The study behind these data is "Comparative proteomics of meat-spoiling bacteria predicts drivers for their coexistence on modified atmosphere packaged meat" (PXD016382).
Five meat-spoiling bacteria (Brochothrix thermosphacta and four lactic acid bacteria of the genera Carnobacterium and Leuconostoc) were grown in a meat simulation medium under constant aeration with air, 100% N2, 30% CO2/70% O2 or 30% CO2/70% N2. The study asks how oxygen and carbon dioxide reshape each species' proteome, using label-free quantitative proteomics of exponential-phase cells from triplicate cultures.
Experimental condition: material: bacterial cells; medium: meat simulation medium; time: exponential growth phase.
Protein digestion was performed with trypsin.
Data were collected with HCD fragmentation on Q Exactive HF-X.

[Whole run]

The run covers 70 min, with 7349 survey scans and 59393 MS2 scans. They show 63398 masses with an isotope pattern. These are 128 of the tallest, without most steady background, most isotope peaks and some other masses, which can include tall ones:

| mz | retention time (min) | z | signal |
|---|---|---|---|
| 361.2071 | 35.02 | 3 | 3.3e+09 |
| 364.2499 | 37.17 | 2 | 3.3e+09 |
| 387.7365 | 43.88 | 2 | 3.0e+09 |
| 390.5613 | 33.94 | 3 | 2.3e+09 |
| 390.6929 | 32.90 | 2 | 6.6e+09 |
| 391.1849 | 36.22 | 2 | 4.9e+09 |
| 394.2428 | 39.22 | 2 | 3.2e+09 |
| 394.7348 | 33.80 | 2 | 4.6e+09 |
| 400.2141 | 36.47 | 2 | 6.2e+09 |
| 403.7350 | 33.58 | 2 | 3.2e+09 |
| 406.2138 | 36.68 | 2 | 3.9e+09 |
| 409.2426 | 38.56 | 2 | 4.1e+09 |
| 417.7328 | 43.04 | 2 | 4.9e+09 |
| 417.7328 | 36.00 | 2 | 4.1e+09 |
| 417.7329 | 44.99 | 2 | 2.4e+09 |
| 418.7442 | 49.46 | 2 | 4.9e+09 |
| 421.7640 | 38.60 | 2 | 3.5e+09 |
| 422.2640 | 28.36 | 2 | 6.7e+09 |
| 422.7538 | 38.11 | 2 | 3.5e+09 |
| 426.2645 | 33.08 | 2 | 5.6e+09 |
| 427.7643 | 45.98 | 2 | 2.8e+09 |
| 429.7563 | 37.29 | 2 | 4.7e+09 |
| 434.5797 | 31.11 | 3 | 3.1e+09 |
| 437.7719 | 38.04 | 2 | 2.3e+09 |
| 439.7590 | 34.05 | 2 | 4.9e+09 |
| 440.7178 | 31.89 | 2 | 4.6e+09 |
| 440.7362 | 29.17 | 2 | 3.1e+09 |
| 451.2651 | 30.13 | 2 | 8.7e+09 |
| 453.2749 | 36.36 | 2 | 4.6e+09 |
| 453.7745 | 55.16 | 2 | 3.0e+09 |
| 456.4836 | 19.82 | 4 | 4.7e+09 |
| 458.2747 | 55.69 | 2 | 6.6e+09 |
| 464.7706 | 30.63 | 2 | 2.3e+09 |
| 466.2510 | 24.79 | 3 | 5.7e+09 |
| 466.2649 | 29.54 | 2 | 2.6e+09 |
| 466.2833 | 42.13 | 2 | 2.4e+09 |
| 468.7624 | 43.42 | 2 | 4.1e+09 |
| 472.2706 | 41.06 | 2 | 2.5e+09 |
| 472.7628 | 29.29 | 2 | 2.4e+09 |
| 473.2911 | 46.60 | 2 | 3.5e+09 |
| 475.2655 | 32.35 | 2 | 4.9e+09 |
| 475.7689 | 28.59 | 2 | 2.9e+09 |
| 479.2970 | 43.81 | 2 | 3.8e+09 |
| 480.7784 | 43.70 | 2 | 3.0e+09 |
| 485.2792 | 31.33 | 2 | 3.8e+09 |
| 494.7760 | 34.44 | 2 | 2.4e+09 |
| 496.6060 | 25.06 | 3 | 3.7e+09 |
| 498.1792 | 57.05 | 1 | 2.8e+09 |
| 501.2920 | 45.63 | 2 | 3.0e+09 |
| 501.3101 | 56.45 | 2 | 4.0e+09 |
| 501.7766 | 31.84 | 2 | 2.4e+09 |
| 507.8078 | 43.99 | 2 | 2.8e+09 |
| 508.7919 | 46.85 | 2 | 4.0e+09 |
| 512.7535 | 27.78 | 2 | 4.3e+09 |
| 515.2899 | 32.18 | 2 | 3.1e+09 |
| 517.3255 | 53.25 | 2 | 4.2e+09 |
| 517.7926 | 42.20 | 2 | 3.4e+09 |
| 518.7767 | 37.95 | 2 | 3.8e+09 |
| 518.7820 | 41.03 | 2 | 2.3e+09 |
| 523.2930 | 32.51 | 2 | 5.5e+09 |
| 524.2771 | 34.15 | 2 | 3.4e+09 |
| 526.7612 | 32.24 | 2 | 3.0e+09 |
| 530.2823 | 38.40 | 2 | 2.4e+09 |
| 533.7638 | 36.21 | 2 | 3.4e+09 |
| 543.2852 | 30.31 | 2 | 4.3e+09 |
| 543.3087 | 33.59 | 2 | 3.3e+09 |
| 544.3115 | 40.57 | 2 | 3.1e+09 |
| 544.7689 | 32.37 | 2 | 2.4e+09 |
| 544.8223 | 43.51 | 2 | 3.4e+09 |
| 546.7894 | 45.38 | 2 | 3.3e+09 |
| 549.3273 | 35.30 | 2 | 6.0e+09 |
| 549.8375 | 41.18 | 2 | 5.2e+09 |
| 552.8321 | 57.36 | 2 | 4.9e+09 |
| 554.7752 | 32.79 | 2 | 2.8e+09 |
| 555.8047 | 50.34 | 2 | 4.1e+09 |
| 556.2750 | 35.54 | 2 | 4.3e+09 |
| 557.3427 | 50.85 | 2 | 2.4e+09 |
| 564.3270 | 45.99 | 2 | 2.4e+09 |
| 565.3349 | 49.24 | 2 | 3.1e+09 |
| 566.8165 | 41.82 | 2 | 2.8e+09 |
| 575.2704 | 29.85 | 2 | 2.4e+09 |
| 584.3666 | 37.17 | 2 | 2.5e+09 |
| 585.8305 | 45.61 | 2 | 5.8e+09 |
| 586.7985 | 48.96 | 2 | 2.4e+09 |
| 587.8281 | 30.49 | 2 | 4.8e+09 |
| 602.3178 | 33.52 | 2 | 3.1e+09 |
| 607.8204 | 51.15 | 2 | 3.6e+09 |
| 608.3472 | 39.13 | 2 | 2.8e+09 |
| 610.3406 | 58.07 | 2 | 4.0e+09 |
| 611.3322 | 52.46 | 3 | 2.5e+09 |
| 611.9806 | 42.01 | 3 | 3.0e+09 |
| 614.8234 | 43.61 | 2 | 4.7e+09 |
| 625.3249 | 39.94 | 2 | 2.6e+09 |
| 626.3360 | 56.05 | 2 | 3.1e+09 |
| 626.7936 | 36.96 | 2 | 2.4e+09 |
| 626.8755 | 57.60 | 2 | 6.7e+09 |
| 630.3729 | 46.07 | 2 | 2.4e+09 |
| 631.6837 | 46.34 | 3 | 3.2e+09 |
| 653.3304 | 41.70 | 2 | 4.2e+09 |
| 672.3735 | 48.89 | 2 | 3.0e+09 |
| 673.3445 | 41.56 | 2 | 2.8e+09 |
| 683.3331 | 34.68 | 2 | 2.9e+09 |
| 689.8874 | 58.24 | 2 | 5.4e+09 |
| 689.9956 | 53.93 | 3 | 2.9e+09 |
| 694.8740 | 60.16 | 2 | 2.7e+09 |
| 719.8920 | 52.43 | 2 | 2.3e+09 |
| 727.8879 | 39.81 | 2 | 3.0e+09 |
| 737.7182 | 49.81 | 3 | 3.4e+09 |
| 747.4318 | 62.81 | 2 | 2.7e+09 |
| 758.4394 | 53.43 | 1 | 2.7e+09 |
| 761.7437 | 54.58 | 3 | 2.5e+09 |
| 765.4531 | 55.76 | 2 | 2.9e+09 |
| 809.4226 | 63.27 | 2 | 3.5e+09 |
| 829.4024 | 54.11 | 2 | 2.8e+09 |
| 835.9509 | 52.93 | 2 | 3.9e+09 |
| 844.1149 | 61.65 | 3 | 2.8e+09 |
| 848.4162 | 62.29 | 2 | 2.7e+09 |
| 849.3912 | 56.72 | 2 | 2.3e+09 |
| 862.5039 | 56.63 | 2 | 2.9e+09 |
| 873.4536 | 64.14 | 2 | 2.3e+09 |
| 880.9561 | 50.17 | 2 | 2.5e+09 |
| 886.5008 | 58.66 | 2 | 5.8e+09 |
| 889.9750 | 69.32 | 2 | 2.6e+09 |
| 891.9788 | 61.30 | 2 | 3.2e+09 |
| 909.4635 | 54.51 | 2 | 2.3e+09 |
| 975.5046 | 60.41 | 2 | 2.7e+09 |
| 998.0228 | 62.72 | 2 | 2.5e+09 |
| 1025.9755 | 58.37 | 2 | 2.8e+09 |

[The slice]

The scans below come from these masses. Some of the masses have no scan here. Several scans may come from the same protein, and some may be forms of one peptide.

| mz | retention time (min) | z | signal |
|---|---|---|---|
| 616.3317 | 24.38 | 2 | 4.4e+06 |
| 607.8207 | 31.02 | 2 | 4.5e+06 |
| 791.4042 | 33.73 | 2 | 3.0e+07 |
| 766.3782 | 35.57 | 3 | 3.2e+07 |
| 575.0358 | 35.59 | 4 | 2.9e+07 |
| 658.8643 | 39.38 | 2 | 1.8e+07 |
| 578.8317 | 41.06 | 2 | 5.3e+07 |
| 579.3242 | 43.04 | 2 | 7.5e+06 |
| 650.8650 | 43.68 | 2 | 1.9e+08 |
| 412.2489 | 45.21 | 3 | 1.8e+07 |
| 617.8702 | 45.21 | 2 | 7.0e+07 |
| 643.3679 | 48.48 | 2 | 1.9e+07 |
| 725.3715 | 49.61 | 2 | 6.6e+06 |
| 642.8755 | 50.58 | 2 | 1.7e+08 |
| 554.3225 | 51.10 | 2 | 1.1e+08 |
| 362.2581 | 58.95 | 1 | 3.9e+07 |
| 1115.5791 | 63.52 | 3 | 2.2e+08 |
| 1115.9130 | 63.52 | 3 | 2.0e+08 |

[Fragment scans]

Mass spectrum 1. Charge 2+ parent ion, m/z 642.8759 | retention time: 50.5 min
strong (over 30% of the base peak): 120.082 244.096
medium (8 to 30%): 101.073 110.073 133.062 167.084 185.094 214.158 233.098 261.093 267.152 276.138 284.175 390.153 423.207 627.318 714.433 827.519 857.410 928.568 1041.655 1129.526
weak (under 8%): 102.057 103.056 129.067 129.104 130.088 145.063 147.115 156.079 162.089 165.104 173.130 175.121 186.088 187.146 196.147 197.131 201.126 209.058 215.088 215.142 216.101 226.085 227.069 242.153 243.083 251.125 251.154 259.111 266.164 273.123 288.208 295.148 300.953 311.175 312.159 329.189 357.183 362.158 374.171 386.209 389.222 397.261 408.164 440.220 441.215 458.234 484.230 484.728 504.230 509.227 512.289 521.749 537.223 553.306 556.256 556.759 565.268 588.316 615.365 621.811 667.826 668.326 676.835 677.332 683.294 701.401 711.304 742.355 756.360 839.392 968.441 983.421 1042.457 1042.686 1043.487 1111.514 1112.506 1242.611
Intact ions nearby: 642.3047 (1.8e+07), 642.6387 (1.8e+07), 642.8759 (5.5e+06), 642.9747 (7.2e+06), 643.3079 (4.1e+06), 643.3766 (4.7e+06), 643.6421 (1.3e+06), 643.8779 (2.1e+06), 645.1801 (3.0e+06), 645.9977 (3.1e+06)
Fragment matches: 175.121 is y1 +R | 288.208 is y2 +I | 615.365 is y5 +NNV | 714.433 is y6 +V | 827.519 is y7 +I | 928.568 is y8 +T | 1041.655 is y9 +I | 244.096 is b2 +DQ | 357.183 is b3 +I | 458.234 is b4 +T | 226.085 is b2-H2O | 227.069 is b2-NH3 | 440.220 is b4-H2O | 553.306 is b5-H2O | 216.101 is a2 | 329.189 is a3 | 101.073 is imm(Q)
Proposed sequence: DQITIVNNVIR
Probability: 99%
Another precursor seems to contribute: EMFFQISGQTEDDLHK, charge 3, m/z 642.30; its peaks: 147.115 is y1 | 261.093 is b2 | 284.175 is y2 | 397.261 is y3 | 408.164 is b3 | 512.289 is y4 | 627.318 is y5 | 683.294 is b5 | 756.360 is y6 | 857.410 is y7 | 1129.526 is y10 | 1242.611 is y11

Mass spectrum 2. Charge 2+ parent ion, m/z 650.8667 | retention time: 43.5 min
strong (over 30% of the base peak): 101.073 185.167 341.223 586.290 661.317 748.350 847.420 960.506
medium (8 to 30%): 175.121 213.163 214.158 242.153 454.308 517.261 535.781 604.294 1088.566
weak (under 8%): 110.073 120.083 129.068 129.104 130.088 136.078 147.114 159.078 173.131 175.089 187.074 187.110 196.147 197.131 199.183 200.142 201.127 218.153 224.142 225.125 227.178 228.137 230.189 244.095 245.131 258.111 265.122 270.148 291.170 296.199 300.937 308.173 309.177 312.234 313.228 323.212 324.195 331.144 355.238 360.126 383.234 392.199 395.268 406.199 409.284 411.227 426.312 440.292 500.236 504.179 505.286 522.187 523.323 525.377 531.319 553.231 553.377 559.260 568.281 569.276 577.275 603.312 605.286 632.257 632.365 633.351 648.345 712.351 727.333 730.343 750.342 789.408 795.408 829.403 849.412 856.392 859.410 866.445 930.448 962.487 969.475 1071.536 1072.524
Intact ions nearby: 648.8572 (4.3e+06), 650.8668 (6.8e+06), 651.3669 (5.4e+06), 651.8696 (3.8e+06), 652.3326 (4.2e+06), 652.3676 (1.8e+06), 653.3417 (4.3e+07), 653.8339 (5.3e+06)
Fragment matches: 175.121 is y1 +R | 517.261 is y4 +PNM | 604.294 is y5 +S | 661.317 is y6 +G | 748.350 is y7 +S | 847.420 is y8 +V | 960.506 is y9 +I | 1088.566 is y10 +Q | 213.163 is b2 +VL | 341.223 is b3 +Q | 454.308 is b4 +I | 553.377 is b5 +V | 500.236 is y4-NH3 | 730.343 is y7-H2O | 829.403 is y8-H2O | 1071.536 is y10-NH3 | 535.781 is y10-H2O++ | 323.212 is b3-H2O | 324.195 is b3-NH3 | 185.167 is a2 | 313.228 is a3 | 426.312 is a4 | 187.110 is int. VS | 214.158 is int. LQ-CO | 242.153 is int. LQ | 355.238 is int. LQI | 101.073 is imm(Q)
Proposed sequence: VLQIVSGSPNMR
Probability: 99%

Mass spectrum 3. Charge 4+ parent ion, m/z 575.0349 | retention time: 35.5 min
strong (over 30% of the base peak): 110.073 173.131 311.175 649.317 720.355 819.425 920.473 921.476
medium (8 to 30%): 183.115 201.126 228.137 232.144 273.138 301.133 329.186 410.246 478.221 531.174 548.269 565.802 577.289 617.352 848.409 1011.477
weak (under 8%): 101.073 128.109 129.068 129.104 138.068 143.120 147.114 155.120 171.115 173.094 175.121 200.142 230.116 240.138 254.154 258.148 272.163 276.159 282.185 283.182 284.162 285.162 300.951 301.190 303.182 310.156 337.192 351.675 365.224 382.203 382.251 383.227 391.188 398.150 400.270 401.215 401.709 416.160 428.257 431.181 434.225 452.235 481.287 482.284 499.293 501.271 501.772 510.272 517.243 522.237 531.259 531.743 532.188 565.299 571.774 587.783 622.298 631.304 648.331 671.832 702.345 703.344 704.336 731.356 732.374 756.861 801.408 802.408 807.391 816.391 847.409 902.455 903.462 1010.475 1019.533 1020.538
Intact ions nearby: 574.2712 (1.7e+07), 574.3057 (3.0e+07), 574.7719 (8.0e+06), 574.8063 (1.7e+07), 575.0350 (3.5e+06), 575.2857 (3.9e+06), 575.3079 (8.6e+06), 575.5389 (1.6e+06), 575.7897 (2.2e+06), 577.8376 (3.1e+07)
Fragment matches: 147.114 is y1 +K | 276.159 is y2 +E | 391.188 is y3 +D | 478.221 is y4 +S | 577.289 is y5 +V | 648.331 is y6 +A | 201.126 is b2 +SI | 510.272 is b5 +TAH | 587.783 is b11++ | 631.304 is b12++ +S | 731.356 is b14++ +VT | 1011.477 is b20++ | 129.104 is y1-H2O | 258.148 is y2-H2O | 183.115 is b2-H2O | 284.162 is b3-H2O | 704.336 is b7-H2O | 522.237 is b10-H2O++ | 622.298 is b12-H2O++ | 671.832 is b13-H2O++ | 816.391 is b16-H2O++ | 173.131 is a2 | 254.154 is int. TAV-H2O | 272.163 is int. TAV | 310.156 is int. TAH | 431.181 is int. VSDE | 110.073 is imm(H)
Proposed sequence: SITAHPDSDHLSVTSTAVSDEK
Probability: 99%
Another precursor seems to contribute: GAVTVATNMAGR, charge 2, m/z 574.30; its peaks: 129.068 is b2 | 175.121 is y1 | 228.137 is b3 | 232.144 is y2 | 303.182 is y3 | 329.186 is b4 | 428.257 is b5 | 434.225 is y4 | 499.293 is b6 | 548.269 is y5 | 649.317 is y6 | 720.355 is y7 | 819.425 is y8 | 920.473 is y9

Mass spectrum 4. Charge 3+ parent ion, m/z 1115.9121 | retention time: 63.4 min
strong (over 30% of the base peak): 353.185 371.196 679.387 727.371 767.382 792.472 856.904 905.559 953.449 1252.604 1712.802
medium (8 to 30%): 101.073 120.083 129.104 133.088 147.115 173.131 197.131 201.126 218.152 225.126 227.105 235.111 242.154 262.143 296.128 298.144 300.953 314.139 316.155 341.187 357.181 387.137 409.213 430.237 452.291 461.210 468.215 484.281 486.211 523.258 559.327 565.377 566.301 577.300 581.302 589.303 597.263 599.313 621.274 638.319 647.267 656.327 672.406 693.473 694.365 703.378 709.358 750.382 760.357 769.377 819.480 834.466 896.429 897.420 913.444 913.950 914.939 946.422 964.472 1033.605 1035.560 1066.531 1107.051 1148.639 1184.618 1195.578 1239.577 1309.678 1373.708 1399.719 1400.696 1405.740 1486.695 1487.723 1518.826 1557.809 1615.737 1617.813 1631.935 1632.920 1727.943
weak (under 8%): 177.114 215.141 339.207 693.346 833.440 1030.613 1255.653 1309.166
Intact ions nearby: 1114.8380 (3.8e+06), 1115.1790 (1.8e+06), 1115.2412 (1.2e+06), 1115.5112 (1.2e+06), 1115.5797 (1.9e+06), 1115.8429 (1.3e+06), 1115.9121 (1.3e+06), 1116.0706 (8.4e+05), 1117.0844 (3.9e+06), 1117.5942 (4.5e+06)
Fragment matches: 147.115 is y1 +K | 262.143 is y2 +D | 409.213 is y3 +F | 523.258 is y4 +N | 767.382 is y6 +PF | 896.429 is y7 +E | 953.449 is y8 +G | 1066.531 is y9 +I | 1195.578 is y10 +E | 1252.604 is y11 +G | 1486.695 is y13 +SF | 1615.737 is y14 +E | 1712.802 is y15 +P | 856.904 is y15++ | 913.444 is y16++ +L | 1309.166 is y24++ | 371.196 is b3 +ELQ | 484.281 is b4 +L | 599.313 is b5 +D | 656.327 is b6 +G | 727.371 is b7 +A | 1405.740 is b14 | 703.378 is b14++ | 1518.826 is b15 +I | 1631.935 is b16 +L | 129.104 is y1-H2O | 225.126 is b2-H2O | 353.185 is b3-H2O | 581.302 is b5-H2O | 638.319 is b6-H2O | 709.358 is b7-H2O | 694.365 is b14-H2O++ | 215.141 is a2 | 227.105 is int. PE | 235.111 is int. SF | 242.154 is int. LQ | 296.128 is int. PES-H2O | 314.139 is int. PES | 339.207 is int. PGAL | 341.187 is int. PDK | 357.181 is int. QLD | 452.291 is int. PGALI | 461.210 is int. PESF | 565.377 is int. PGALIL | 566.301 is int. PDKPGA | 621.274 is int. PFNFD | 101.073 is imm(Q) | 120.083 is imm(F) | 913.950 is y16++ isotope | 1309.678 is y24++ isotope
Proposed sequence: ELQLDGAPDKPGALILPESFGEIGEPFNFDK via the M+2 peak
Probability: 99%

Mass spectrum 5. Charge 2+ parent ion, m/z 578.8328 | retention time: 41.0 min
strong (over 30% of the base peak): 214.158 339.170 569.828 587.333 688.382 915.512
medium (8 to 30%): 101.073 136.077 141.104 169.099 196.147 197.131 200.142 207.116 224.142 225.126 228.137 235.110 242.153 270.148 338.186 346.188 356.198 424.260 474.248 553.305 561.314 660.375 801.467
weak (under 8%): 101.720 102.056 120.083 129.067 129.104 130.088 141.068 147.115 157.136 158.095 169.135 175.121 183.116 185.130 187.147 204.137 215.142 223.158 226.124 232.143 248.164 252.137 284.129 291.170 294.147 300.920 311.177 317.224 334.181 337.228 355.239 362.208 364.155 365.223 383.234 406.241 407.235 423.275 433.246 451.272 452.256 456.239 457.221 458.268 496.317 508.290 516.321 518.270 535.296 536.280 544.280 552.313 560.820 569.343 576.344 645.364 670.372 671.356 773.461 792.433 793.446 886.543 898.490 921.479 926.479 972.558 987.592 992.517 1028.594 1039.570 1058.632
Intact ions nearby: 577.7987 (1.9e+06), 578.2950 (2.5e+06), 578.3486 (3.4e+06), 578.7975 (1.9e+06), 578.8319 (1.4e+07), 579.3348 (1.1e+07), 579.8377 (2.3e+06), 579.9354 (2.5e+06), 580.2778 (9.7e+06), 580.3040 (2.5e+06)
Fragment matches: 175.121 is y1 +R | 232.143 is y2 +G | 346.188 is y3 +N | 474.248 is y4 +Q | 587.333 is y5 +L | 688.382 is y6 +T | 801.467 is y7 +I | 915.512 is y8 +N | 1028.594 is y9 +L | 242.153 is b2 +QL | 356.198 is b3 +N | 158.095 is y1-NH3 | 456.239 is y4-H2O | 457.221 is y4-NH3 | 670.372 is y6-H2O | 671.356 is y6-NH3 | 898.490 is y8-NH3 | 224.142 is b2-H2O | 225.126 is b2-NH3 | 338.186 is b3-H2O | 339.170 is b3-NH3 | 451.272 is b4-H2O | 452.256 is b4-NH3 | 553.305 is b5-NH3 | 101.073 is a1 | 214.158 is a2 | 569.828 is precursor-H2O++ | 187.147 is int. IT-CO | 197.131 is int. IT-H2O | 200.142 is int. LN-CO | 215.142 is int. IT | 228.137 is int. LN
Proposed sequence: QLNITLQNGR
Probability: 99%
Another precursor seems to contribute: YAEFEAQGLK, charge 2, m/z 578.29; its peaks: 147.115 is y1 | 235.110 is b2 | 317.224 is y3 | 364.155 is b3 | 516.321 is y5 | 645.364 is y6 | 792.433 is y7 | 921.479 is y8 | 992.517 is y9

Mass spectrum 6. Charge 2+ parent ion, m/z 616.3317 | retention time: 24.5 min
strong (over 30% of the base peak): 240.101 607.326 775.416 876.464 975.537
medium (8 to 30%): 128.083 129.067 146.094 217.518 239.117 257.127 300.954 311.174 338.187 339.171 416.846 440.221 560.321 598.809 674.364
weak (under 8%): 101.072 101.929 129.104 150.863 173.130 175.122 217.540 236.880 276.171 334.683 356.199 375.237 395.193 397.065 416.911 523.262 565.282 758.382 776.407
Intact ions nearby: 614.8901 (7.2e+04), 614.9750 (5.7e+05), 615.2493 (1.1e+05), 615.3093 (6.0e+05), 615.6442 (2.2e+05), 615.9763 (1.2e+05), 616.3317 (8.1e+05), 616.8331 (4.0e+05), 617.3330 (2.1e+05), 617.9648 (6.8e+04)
Fragment matches: 175.122 is y1 +R | 276.171 is y2 +T | 375.237 is y3 +V | 560.321 is y5 +GQ | 674.364 is y6 +N | 775.416 is y7 +T | 876.464 is y8 +T | 975.537 is y9 +V | 257.127 is b2 +QQ | 356.199 is b3 +V | 758.382 is y7-NH3 | 239.117 is b2-H2O | 240.101 is b2-NH3 | 338.187 is b3-H2O | 339.171 is b3-NH3 | 440.221 is b4-NH3 | 101.072 is a1 | 607.326 is precursor-H2O++
Proposed sequence: QQVTTNGQVTR
Probability: 99%

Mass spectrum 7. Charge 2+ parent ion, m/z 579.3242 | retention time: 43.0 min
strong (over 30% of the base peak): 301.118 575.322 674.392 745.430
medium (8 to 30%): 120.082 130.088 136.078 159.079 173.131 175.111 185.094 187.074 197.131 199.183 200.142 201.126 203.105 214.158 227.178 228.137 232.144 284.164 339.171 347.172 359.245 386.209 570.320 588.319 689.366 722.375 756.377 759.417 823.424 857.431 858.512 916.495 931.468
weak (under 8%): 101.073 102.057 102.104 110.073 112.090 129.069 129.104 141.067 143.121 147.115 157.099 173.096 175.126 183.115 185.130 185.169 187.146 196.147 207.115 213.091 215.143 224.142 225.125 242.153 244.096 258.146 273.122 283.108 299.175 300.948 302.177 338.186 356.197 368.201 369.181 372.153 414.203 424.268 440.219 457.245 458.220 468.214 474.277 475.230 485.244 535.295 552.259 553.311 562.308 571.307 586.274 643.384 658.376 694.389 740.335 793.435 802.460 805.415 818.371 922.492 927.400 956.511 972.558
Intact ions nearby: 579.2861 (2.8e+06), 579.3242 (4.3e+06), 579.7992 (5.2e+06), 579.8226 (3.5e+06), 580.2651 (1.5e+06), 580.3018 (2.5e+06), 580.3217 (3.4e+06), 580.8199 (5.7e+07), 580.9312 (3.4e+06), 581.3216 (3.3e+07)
Compared with scan 5, the neutral mass is about 0.98 Da heavier. Recurring here: scan 5's b2, b3 and y2. Moved by the same mass: that scan's y3 to 347.172, y4 to 475.230, y5 to 588.319, y6 to 689.366, y7 to 802.460.
Fragment matches: 232.144 is y2 +GR | 347.172 is y3 +N(deam) | 475.230 is y4 +Q | 588.319 is y5 +L | 689.366 is y6 +T | 802.460 is y7 +I | 916.495 is y8 +N | 242.153 is b2 +QL | 356.197 is b3 +N | 224.142 is b2-H2O | 225.125 is b2-NH3 | 338.186 is b3-H2O | 339.171 is b3-NH3 | 553.311 is b5-NH3 | 101.073 is a1 | 214.158 is a2 | 570.320 is precursor-H2O++ | 112.090 is imm(R-NH3)
Proposed sequence: QLNITLQN(deam)GR
Probability: 99%

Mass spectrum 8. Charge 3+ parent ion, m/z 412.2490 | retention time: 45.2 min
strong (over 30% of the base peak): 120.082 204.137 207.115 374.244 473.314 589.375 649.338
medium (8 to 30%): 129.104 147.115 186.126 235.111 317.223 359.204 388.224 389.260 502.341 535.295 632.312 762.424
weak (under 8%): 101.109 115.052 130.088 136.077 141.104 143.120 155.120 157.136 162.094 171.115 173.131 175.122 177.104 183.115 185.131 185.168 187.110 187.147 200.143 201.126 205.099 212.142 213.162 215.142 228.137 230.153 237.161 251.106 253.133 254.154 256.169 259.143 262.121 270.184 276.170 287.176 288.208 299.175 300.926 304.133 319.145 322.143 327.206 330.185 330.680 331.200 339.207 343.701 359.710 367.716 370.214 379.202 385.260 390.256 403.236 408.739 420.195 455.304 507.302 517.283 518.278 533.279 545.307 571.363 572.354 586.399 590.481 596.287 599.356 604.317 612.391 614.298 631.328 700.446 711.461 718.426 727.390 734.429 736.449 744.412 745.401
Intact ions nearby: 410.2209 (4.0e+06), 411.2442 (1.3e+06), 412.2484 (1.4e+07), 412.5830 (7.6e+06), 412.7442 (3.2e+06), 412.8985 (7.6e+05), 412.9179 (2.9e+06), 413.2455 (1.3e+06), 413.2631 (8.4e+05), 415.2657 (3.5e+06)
Fragment matches: 147.115 is y1 +K | 204.137 is y2 +G | 317.223 is y3 +L | 374.244 is y4 +G | 473.314 is y5 +V | 237.161 is y5++ | 586.399 is y6 +I | 700.446 is y7 +N | 230.153 is b2 +KT | 331.200 is b3 +T | 388.224 is b4 +G | 535.295 is b5 +F | 649.338 is b6 +N | 762.424 is b7 +I | 129.104 is y1-H2O | 130.088 is y1-NH3 | 186.126 is y2-H2O | 187.110 is y2-NH3 | 545.307 is y11-NH3++ | 212.142 is b2-H2O | 370.214 is b4-H2O | 517.283 is b5-H2O | 259.143 is b5-H2O++ | 631.328 is b6-H2O | 632.312 is b6-NH3 | 744.412 is b7-H2O | 745.401 is b7-NH3 | 507.302 is b10-H2O++ | 101.109 is a1 | 734.429 is a7 | 143.120 is int. GL-CO | 171.115 is int. GL | 177.104 is int. GF-CO | 185.168 is int. IV-CO | 200.143 is int. NI-CO | 205.099 is int. GF | 213.162 is int. IV | 228.137 is int. NI | 262.121 is int. FN | 270.184 is int. IVG | 319.145 is int. GFN | 327.206 is int. NIV | 420.195 is int. TGFN | 120.082 is imm(F)
Proposed sequence: KTTGFNIVGLGK
Probability: 99%

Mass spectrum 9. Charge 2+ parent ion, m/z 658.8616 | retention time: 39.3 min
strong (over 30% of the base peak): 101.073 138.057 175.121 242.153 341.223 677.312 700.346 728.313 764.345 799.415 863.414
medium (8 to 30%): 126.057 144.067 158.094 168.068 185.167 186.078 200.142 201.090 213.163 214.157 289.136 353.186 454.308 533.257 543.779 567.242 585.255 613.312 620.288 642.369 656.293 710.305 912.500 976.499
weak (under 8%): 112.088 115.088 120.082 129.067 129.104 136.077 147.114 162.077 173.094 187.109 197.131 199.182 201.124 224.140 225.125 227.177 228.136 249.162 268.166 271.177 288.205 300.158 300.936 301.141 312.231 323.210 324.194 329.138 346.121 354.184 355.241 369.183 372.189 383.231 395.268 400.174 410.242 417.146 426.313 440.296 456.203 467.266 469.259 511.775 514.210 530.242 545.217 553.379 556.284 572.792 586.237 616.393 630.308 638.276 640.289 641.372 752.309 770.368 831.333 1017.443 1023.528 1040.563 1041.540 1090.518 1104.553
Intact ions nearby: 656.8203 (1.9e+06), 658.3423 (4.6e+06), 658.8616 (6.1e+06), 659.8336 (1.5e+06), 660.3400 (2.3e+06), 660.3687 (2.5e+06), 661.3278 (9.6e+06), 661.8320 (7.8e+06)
Compared with scan 2, the neutral mass is about 15.99 Da heavier. Shared peaks include that scan's b2, b3, b4, b5 and y1. Moved by the same mass: that scan's y4 to 533.257, y5 to 620.288, y6 to 677.312, y7 to 764.345, y8 to 863.414.
Fragment matches: 175.121 is y1 +R | 533.257 is y4 +PNM(ox) | 620.288 is y5 +S | 677.312 is y6 +G | 764.345 is y7 +S | 863.414 is y8 +V | 976.499 is y9 +I | 1104.553 is y10 +Q | 213.163 is b2 +VL | 341.223 is b3 +Q | 454.308 is b4 +I | 553.379 is b5 +V | 158.094 is y1-NH3 | 469.259 is y4-CH4SO | 613.312 is y6-CH4SO | 700.346 is y7-CH4SO | 799.415 is y8-CH4SO | 912.500 is y9-CH4SO | 1040.563 is y10-CH4SO | 543.779 is y10-H2O++ | 323.210 is b3-H2O | 324.194 is b3-NH3 | 185.167 is a2 | 426.313 is a4 | 355.241 is int. LQI | 101.073 is imm(Q) | 112.088 is imm(R-NH3)
Proposed sequence: VLQIVSGSPNM(ox)R
Probability: 99%

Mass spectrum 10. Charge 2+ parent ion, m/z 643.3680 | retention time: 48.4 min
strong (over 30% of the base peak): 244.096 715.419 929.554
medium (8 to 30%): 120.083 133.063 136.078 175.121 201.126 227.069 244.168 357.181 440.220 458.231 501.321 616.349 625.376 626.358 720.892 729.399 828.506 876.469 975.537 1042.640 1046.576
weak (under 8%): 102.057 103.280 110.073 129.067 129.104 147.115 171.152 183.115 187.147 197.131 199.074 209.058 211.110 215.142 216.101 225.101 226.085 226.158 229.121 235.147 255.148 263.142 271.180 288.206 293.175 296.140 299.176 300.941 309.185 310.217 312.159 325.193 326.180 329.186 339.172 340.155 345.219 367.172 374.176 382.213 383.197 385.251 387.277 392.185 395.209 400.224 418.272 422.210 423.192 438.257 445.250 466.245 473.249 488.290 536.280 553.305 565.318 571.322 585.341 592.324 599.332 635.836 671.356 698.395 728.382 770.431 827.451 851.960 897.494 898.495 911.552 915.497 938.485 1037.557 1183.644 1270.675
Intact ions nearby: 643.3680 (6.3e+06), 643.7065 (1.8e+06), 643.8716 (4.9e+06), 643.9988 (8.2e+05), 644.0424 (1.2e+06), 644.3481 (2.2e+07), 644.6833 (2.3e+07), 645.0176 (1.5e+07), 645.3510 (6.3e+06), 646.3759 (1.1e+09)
Compared with scan 1, this peptide measures about 0.98 Da heavier. Shared peaks include that scan's b2, b3, b4, y1 and y2. Moved by the same mass: that scan's y5 to 616.349, y6 to 715.419, y7 to 828.506, y8 to 929.554, y9 to 1042.640.
Fragment matches: 175.121 is y1 +R | 288.206 is y2 +I | 387.277 is y3 +V | 501.321 is y4 +N | 616.349 is y5 +N(deam) | 715.419 is y6 +V | 828.506 is y7 +I | 929.554 is y8 +T | 1042.640 is y9 +I | 244.096 is b2 +DQ | 357.181 is b3 +I | 458.231 is b4 +T | 271.180 is y2-NH3 | 698.395 is y6-NH3 | 226.085 is b2-H2O | 227.069 is b2-NH3 | 339.172 is b3-H2O | 340.155 is b3-NH3 | 440.220 is b4-H2O | 553.305 is b5-H2O | 216.101 is a2 | 329.186 is a3 | 187.147 is int. IT-CO | 197.131 is int. IT-H2O | 215.142 is int. IT
Proposed sequence: DQITIVN(deam)NVIR
Probability: 95%

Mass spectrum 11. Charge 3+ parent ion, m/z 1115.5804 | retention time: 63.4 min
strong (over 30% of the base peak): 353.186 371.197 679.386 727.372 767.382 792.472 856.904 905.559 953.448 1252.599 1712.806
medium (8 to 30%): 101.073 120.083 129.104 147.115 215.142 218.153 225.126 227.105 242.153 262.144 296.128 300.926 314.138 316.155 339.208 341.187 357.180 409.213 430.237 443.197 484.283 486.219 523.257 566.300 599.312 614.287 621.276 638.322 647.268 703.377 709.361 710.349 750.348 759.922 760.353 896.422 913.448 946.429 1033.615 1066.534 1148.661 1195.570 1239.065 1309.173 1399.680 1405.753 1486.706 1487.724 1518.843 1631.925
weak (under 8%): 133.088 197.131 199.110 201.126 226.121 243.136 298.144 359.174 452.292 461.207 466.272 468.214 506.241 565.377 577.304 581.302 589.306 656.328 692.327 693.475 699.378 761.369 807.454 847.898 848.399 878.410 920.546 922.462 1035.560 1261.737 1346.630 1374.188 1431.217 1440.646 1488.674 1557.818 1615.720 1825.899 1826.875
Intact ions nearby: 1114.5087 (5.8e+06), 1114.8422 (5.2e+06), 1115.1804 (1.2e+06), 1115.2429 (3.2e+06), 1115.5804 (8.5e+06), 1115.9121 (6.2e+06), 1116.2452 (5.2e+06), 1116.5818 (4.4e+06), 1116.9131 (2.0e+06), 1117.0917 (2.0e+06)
Fragment matches: 147.115 is y1 +K | 262.144 is y2 +D | 409.213 is y3 +F | 523.257 is y4 +N | 767.382 is y6 +PF | 896.422 is y7 +E | 953.448 is y8 +G | 1066.534 is y9 +I | 1195.570 is y10 +E | 1252.599 is y11 +G | 1399.680 is y12 +F | 1486.706 is y13 +S | 1712.806 is y15 +PE | 856.904 is y15++ | 1825.899 is y16 +L | 913.448 is y16++ | 1309.173 is y24++ | 243.136 is b2 +EL | 371.197 is b3 +Q | 484.283 is b4 +L | 599.312 is b5 +D | 656.328 is b6 +G | 727.372 is b7 +A | 1405.753 is b14 | 703.377 is b14++ | 1518.843 is b15 +I | 759.922 is b15++ | 1631.925 is b16 +L | 129.104 is y1-H2O | 750.348 is y6-NH3 | 878.410 is y7-H2O | 847.898 is y15-H2O++ | 848.399 is y15-NH3++ | 225.126 is b2-H2O | 353.186 is b3-H2O | 466.272 is b4-H2O | 581.302 is b5-H2O | 638.322 is b6-H2O | 709.361 is b7-H2O | 710.349 is b7-NH3 | 807.454 is b16-H2O++ | 215.142 is a2 | 699.378 is a7 | 199.110 is int. PE-CO | 226.121 is int. GAP | 227.105 is int. PE | 242.153 is int. LQ | 296.128 is int. PES-H2O | 314.138 is int. PES | 339.208 is int. PGAL | 341.187 is int. PDK | 357.180 is int. QLD | 359.174 is int. PFN | 452.292 is int. PGALI | 461.207 is int. PESF | 565.377 is int. PGALIL | 566.300 is int. PDKPGA | 621.276 is int. PFNFD | 101.073 is imm(Q) | 120.083 is imm(F)
Proposed sequence: ELQLDGAPDKPGALILPESFGEIGEPFNFDK via the M+1 peak
Probability: 99%

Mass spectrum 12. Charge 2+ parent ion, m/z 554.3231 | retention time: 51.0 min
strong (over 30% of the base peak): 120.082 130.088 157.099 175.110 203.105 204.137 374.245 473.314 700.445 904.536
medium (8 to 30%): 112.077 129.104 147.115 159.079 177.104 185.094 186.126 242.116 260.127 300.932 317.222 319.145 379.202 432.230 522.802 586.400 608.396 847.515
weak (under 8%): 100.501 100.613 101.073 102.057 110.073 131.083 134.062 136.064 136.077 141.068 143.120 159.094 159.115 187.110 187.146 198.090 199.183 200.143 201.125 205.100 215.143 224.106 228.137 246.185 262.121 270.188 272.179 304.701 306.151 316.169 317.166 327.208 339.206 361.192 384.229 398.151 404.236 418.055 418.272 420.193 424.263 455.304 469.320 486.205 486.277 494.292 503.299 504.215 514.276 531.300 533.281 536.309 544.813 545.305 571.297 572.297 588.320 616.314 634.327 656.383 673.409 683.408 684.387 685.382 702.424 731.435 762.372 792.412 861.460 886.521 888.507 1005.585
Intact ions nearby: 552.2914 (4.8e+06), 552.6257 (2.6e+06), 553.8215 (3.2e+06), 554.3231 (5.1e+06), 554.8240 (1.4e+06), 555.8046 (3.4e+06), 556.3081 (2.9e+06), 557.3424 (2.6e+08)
Fragment matches: 147.115 is y1 +K | 204.137 is y2 +G | 317.222 is y3 +L | 374.245 is y4 +G | 473.314 is y5 +V | 586.400 is y6 +I | 700.445 is y7 +N | 847.515 is y8 +F | 424.263 is y8++ | 904.536 is y9 +G | 1005.585 is y10 +T | 503.299 is y10++ | 203.105 is b2 +TT | 260.127 is b3 +G | 634.327 is b6 +FNI | 129.104 is y1-H2O | 130.088 is y1-NH3 | 186.126 is y2-H2O | 187.110 is y2-NH3 | 494.292 is y10-H2O++ | 185.094 is b2-H2O | 242.116 is b3-H2O | 504.215 is b5-NH3 | 616.314 is b6-H2O | 175.110 is a2 | 544.813 is precursor-H2O++ | 545.305 is precursor-NH3++ | 131.083 is int. TG-CO | 141.068 is int. TG-H2O | 157.099 is int. VG | 159.079 is int. TG | 177.104 is int. GF-CO | 200.143 is int. NI-CO | 205.100 is int. GF | 228.137 is int. NI | 262.121 is int. FN | 306.151 is int. TGF | 319.145 is int. GFN | 327.208 is int. NIV | 384.229 is int. NIVG | 420.193 is int. TGFN | 432.230 is int. GFNI | 120.082 is imm(F)
Proposed sequence: TTGFNIVGLGK via the M+1 peak
Probability: 99%

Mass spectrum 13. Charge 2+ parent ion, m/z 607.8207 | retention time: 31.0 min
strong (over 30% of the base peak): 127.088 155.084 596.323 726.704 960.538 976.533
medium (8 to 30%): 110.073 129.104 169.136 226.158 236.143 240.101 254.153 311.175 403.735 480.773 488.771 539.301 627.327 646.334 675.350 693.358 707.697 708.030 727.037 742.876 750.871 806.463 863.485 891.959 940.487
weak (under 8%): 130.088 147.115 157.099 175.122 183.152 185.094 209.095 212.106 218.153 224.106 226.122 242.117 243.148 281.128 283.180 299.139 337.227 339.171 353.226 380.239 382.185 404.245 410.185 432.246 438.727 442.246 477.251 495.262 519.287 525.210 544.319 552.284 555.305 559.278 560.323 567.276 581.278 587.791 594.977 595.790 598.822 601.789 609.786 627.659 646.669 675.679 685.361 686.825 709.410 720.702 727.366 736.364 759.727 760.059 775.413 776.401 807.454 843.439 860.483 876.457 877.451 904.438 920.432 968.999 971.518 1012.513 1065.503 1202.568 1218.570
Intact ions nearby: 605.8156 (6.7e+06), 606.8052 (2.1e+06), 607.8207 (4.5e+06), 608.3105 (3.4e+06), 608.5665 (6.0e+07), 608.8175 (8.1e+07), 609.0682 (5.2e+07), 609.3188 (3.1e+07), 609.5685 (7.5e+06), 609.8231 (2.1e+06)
Against scan 6, this peptide measures about 17.02 Da lighter. The peaks in common include that scan's y1, y5, y7 and y8. Shifted by that mass: that scan's b2 to 240.101, b3 to 339.171.
Fragment matches: 175.122 is y1 +R | 560.323 is y5 | 775.413 is y7 +TN | 876.457 is y8 +T | 438.727 is y8++ | 552.284 is y10++ +QV | 240.101 is b2 +(pyro)-QQ | 339.171 is b3 +V | 212.106 is a2 | 311.175 is a3 | 598.822 is precursor-H2O++
Proposed sequence: (pyro)-QQVTTNGQVTR
Probability: 90%

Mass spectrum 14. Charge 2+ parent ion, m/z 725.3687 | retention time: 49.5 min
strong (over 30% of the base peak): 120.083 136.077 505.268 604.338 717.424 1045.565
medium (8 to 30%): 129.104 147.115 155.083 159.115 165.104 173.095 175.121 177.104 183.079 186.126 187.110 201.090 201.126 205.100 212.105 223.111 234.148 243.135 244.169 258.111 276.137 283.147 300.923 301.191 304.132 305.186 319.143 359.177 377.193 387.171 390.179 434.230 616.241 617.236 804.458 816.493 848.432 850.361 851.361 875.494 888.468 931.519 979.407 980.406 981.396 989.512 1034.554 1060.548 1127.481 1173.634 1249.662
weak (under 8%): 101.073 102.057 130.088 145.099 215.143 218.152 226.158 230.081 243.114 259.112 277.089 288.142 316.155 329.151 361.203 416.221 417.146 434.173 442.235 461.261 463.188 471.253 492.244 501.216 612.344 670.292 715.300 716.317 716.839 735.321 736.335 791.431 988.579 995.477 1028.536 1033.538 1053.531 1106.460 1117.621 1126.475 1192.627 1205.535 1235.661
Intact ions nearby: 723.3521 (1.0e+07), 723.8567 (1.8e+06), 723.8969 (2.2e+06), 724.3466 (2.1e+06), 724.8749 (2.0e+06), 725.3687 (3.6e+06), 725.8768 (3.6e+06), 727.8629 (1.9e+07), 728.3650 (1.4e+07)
Fragment matches: 147.115 is y1 +K | 234.148 is y2 +S | 305.186 is y3 +A | 434.230 is y4 +E | 505.268 is y5 +A | 604.338 is y6 +V | 717.424 is y7 +L | 816.493 is y8 +V | 931.519 is y9 +D | 1045.565 is y10 +N | 1192.627 is y11 +F | 1249.662 is y12 +G | 201.090 is b2 +EA | 258.111 is b3 +G | 129.104 is y1-H2O | 130.088 is y1-NH3 | 416.221 is y4-H2O | 1028.536 is y10-NH3 | 183.079 is b2-H2O | 387.171 is b4-H2O | 501.216 is b5-H2O | 616.241 is b6-H2O | 102.057 is a1 | 173.095 is a2 | 177.104 is int. GF-CO | 205.100 is int. GF | 230.081 is int. ND | 276.137 is int. AGF | 319.143 is int. GFN | 329.151 is int. NDV | 390.179 is int. AGFN | 434.173 is int. GFND | 442.235 is int. NDVL | 120.083 is imm(F)
Proposed sequence: EAGFNDVLVAEASK
Probability: 90%

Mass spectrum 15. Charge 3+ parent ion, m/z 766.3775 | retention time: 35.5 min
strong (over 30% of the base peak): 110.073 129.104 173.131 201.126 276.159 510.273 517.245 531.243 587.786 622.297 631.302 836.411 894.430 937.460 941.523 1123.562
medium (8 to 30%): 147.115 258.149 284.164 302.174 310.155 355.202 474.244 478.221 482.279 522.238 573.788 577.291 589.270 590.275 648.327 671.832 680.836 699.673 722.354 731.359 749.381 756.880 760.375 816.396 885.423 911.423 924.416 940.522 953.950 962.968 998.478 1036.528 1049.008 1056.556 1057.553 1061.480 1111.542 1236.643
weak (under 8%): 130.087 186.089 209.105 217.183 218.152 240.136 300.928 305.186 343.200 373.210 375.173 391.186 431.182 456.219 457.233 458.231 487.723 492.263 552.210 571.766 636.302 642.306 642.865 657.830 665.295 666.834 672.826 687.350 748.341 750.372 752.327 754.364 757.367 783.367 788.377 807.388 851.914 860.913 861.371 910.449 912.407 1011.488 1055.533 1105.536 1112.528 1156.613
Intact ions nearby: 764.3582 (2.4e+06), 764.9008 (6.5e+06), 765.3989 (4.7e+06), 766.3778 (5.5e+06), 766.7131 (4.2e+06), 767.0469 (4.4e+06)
The same neutral mass as scan 3, at another charge and at about the same time. The peaks in common include that scan's b14++, b20++, y1, y2, y3, y4, y5 and y6.
Fragment matches: 147.115 is y1 +K | 276.159 is y2 +E | 391.186 is y3 +D | 478.221 is y4 +S | 577.291 is y5 +V | 648.327 is y6 +A | 749.381 is y7 +T | 836.411 is y8 +S | 937.460 is y9 +T | 1036.528 is y10 +V | 1123.562 is y11 +S | 1236.643 is y12 +L | 687.350 is y13++ +H | 894.430 is y17++ | 962.968 is y18++ +H | 998.478 is y19++ +A | 1049.008 is y20++ +T | 699.673 is y20+++ | 1105.536 is y21++ +I | 201.126 is b2 +SI | 302.174 is b3 +T | 373.210 is b4 +A | 510.273 is b5 +H | 722.354 is b7 +PD | 924.416 is b9 +SD | 1061.480 is b10 +H | 531.243 is b10++ | 587.786 is b11++ +L | 631.302 is b12++ +S | 680.836 is b13++ +V | 731.359 is b14++ +T | 860.913 is b17++ +STA | 910.449 is b18++ +V | 1011.488 is b20++ +SD | 129.104 is y1-H2O | 130.087 is y1-NH3 | 258.149 is y2-H2O | 885.423 is y17-H2O++ | 953.950 is y18-H2O++ | 284.164 is b3-H2O | 355.202 is b4-H2O | 492.263 is b5-H2O | 522.238 is b10-H2O++ | 622.297 is b12-H2O++ | 671.832 is b13-H2O++ | 816.396 is b16-H2O++ | 851.914 is b17-H2O++ | 173.131 is a2 | 482.279 is a5 | 760.375 is precursor-H2O+++ | 209.105 is int. AH | 310.155 is int. TAH | 431.182 is int. VSDE | 552.210 is int. PDSDH | 665.295 is int. PDSDHL | 110.073 is imm(H)
Proposed sequence: SITAHPDSDHLSVTSTAVSDEK
Probability: 99%
Another precursor seems to contribute: MDKVDPPSEALQAK, charge 2, m/z 764.90; its peaks: 218.152 is y2 | 375.173 is b3 | 474.244 is b4 | 589.270 is b5 | 940.522 is y9

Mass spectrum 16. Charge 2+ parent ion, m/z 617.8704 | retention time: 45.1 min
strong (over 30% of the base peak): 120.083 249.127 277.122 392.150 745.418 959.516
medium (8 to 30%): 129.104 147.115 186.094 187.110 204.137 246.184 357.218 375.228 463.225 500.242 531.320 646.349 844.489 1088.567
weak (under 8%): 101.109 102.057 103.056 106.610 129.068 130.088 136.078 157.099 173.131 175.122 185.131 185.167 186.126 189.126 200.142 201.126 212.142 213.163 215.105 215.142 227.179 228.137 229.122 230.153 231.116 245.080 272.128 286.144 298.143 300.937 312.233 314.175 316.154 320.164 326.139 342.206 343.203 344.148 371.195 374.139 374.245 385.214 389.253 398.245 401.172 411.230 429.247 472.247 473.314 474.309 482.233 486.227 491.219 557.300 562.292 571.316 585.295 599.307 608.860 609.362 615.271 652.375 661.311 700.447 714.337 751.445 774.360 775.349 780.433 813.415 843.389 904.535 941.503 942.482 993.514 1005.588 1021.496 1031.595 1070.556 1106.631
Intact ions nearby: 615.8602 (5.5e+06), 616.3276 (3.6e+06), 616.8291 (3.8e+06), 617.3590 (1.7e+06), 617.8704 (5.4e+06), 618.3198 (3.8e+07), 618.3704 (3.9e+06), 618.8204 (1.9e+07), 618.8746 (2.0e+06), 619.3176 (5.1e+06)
Same neutral mass as scan 8, in a different charge state and at about the same time. The peaks in common include scan 8's b2, y1, y2, y4, y5 and y7.
Fragment matches: 147.115 is y1 +K | 204.137 is y2 +G | 374.245 is y4 +GL | 473.314 is y5 +V | 700.447 is y7 +NI | 904.535 is y9 +GF | 1005.588 is y10 +T | 1106.631 is y11 +T | 230.153 is b2 +KT | 1031.595 is b10 | 129.104 is y1-H2O | 130.088 is y1-NH3 | 186.126 is y2-H2O | 187.110 is y2-NH3 | 357.218 is y4-NH3 | 212.142 is b2-H2O | 314.175 is b3-NH3 | 371.195 is b4-NH3 | 101.109 is a1 | 608.860 is precursor-H2O++ | 609.362 is precursor-NH3++ | 228.137 is int. GLG | 120.083 is imm(F)
Proposed sequence: KTTGFNIVGLGK
Probability: 99%
Another precursor seems to contribute: FEDVVDGVEVK, charge 2, m/z 618.32; its peaks: 246.184 is y2 | 277.122 is b2 | 375.228 is y3 | 392.150 is b3 | 491.219 is b4 | 531.320 is y5 | 646.349 is y6 | 745.418 is y7 | 844.489 is y8 | 959.516 is y9 | 1088.567 is y10

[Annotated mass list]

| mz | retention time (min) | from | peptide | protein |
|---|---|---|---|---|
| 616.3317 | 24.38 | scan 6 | QQVTTNGQVTR | DUF4479 and tRNA-binding domain-containing protein (A0A9Q3SWP8) |
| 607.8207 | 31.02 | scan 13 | (pyro)-QQVTTNGQVTR | DUF4479 and tRNA-binding domain-containing protein (A0A9Q3SWP8) |
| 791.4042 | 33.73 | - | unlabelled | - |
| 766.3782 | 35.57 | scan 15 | SITAHPDSDHLSVTSTAVSDEK | DUF4479 and tRNA-binding domain-containing protein (A0A9Q3SWP8) |
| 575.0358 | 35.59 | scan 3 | SITAHPDSDHLSVTSTAVSDEK | DUF4479 and tRNA-binding domain-containing protein (A0A9Q3SWP8) |
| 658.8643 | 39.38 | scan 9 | VLQIVSGSPNM(ox)R | DUF4479 and tRNA-binding domain-containing protein (A0A9Q3SWP8) |
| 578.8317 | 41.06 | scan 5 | QLNITLQNGR | DUF4479 and tRNA-binding domain-containing protein (A0A9Q3SWP8) |
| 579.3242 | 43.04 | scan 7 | QLNITLQN(deam)GR | DUF4479 and tRNA-binding domain-containing protein (A0A9Q3SWP8) |
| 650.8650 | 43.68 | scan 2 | VLQIVSGSPNMR | DUF4479 and tRNA-binding domain-containing protein (A0A9Q3SWP8) |
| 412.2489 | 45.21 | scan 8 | KTTGFNIVGLGK | DUF4479 and tRNA-binding domain-containing protein (A0A9Q3SWP8) |
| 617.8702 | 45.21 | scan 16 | KTTGFNIVGLGK | DUF4479 and tRNA-binding domain-containing protein (A0A9Q3SWP8) |
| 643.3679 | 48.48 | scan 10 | DQITIVN(deam)NVIR | DUF4479 and tRNA-binding domain-containing protein (A0A9Q3SWP8) |
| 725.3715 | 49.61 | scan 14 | EAGFNDVLVAEASK | DUF4479 and tRNA-binding domain-containing protein (A0A9Q3SWP8) |
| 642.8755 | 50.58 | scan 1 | DQITIVNNVIR | DUF4479 and tRNA-binding domain-containing protein (A0A9Q3SWP8) |
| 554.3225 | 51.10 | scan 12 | TTGFNIVGLGK via the M+1 peak | DUF4479 and tRNA-binding domain-containing protein (A0A9Q3SWP8) |
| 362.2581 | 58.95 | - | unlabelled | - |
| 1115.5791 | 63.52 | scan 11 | ELQLDGAPDKPGALILPESFGEIGEPFNFDK via the M+1 peak | DUF4479 and tRNA-binding domain-containing protein (A0A9Q3SWP8) |
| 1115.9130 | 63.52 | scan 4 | ELQLDGAPDKPGALILPESFGEIGEPFNFDK via the M+2 peak | DUF4479 and tRNA-binding domain-containing protein (A0A9Q3SWP8) |

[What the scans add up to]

- Scans 1, 2, 3, 4, 5, 6, 7, 8, 9, 10, 11, 12, 13, 14, 15 and 16: 9 peptides of DUF4479 and tRNA-binding domain-containing protein (KIJ12_02245, A0A9Q3SWP8). These scans cover residues 25-35, 43-64, 70-94, 102-135 and 174-204 of its 218 residues.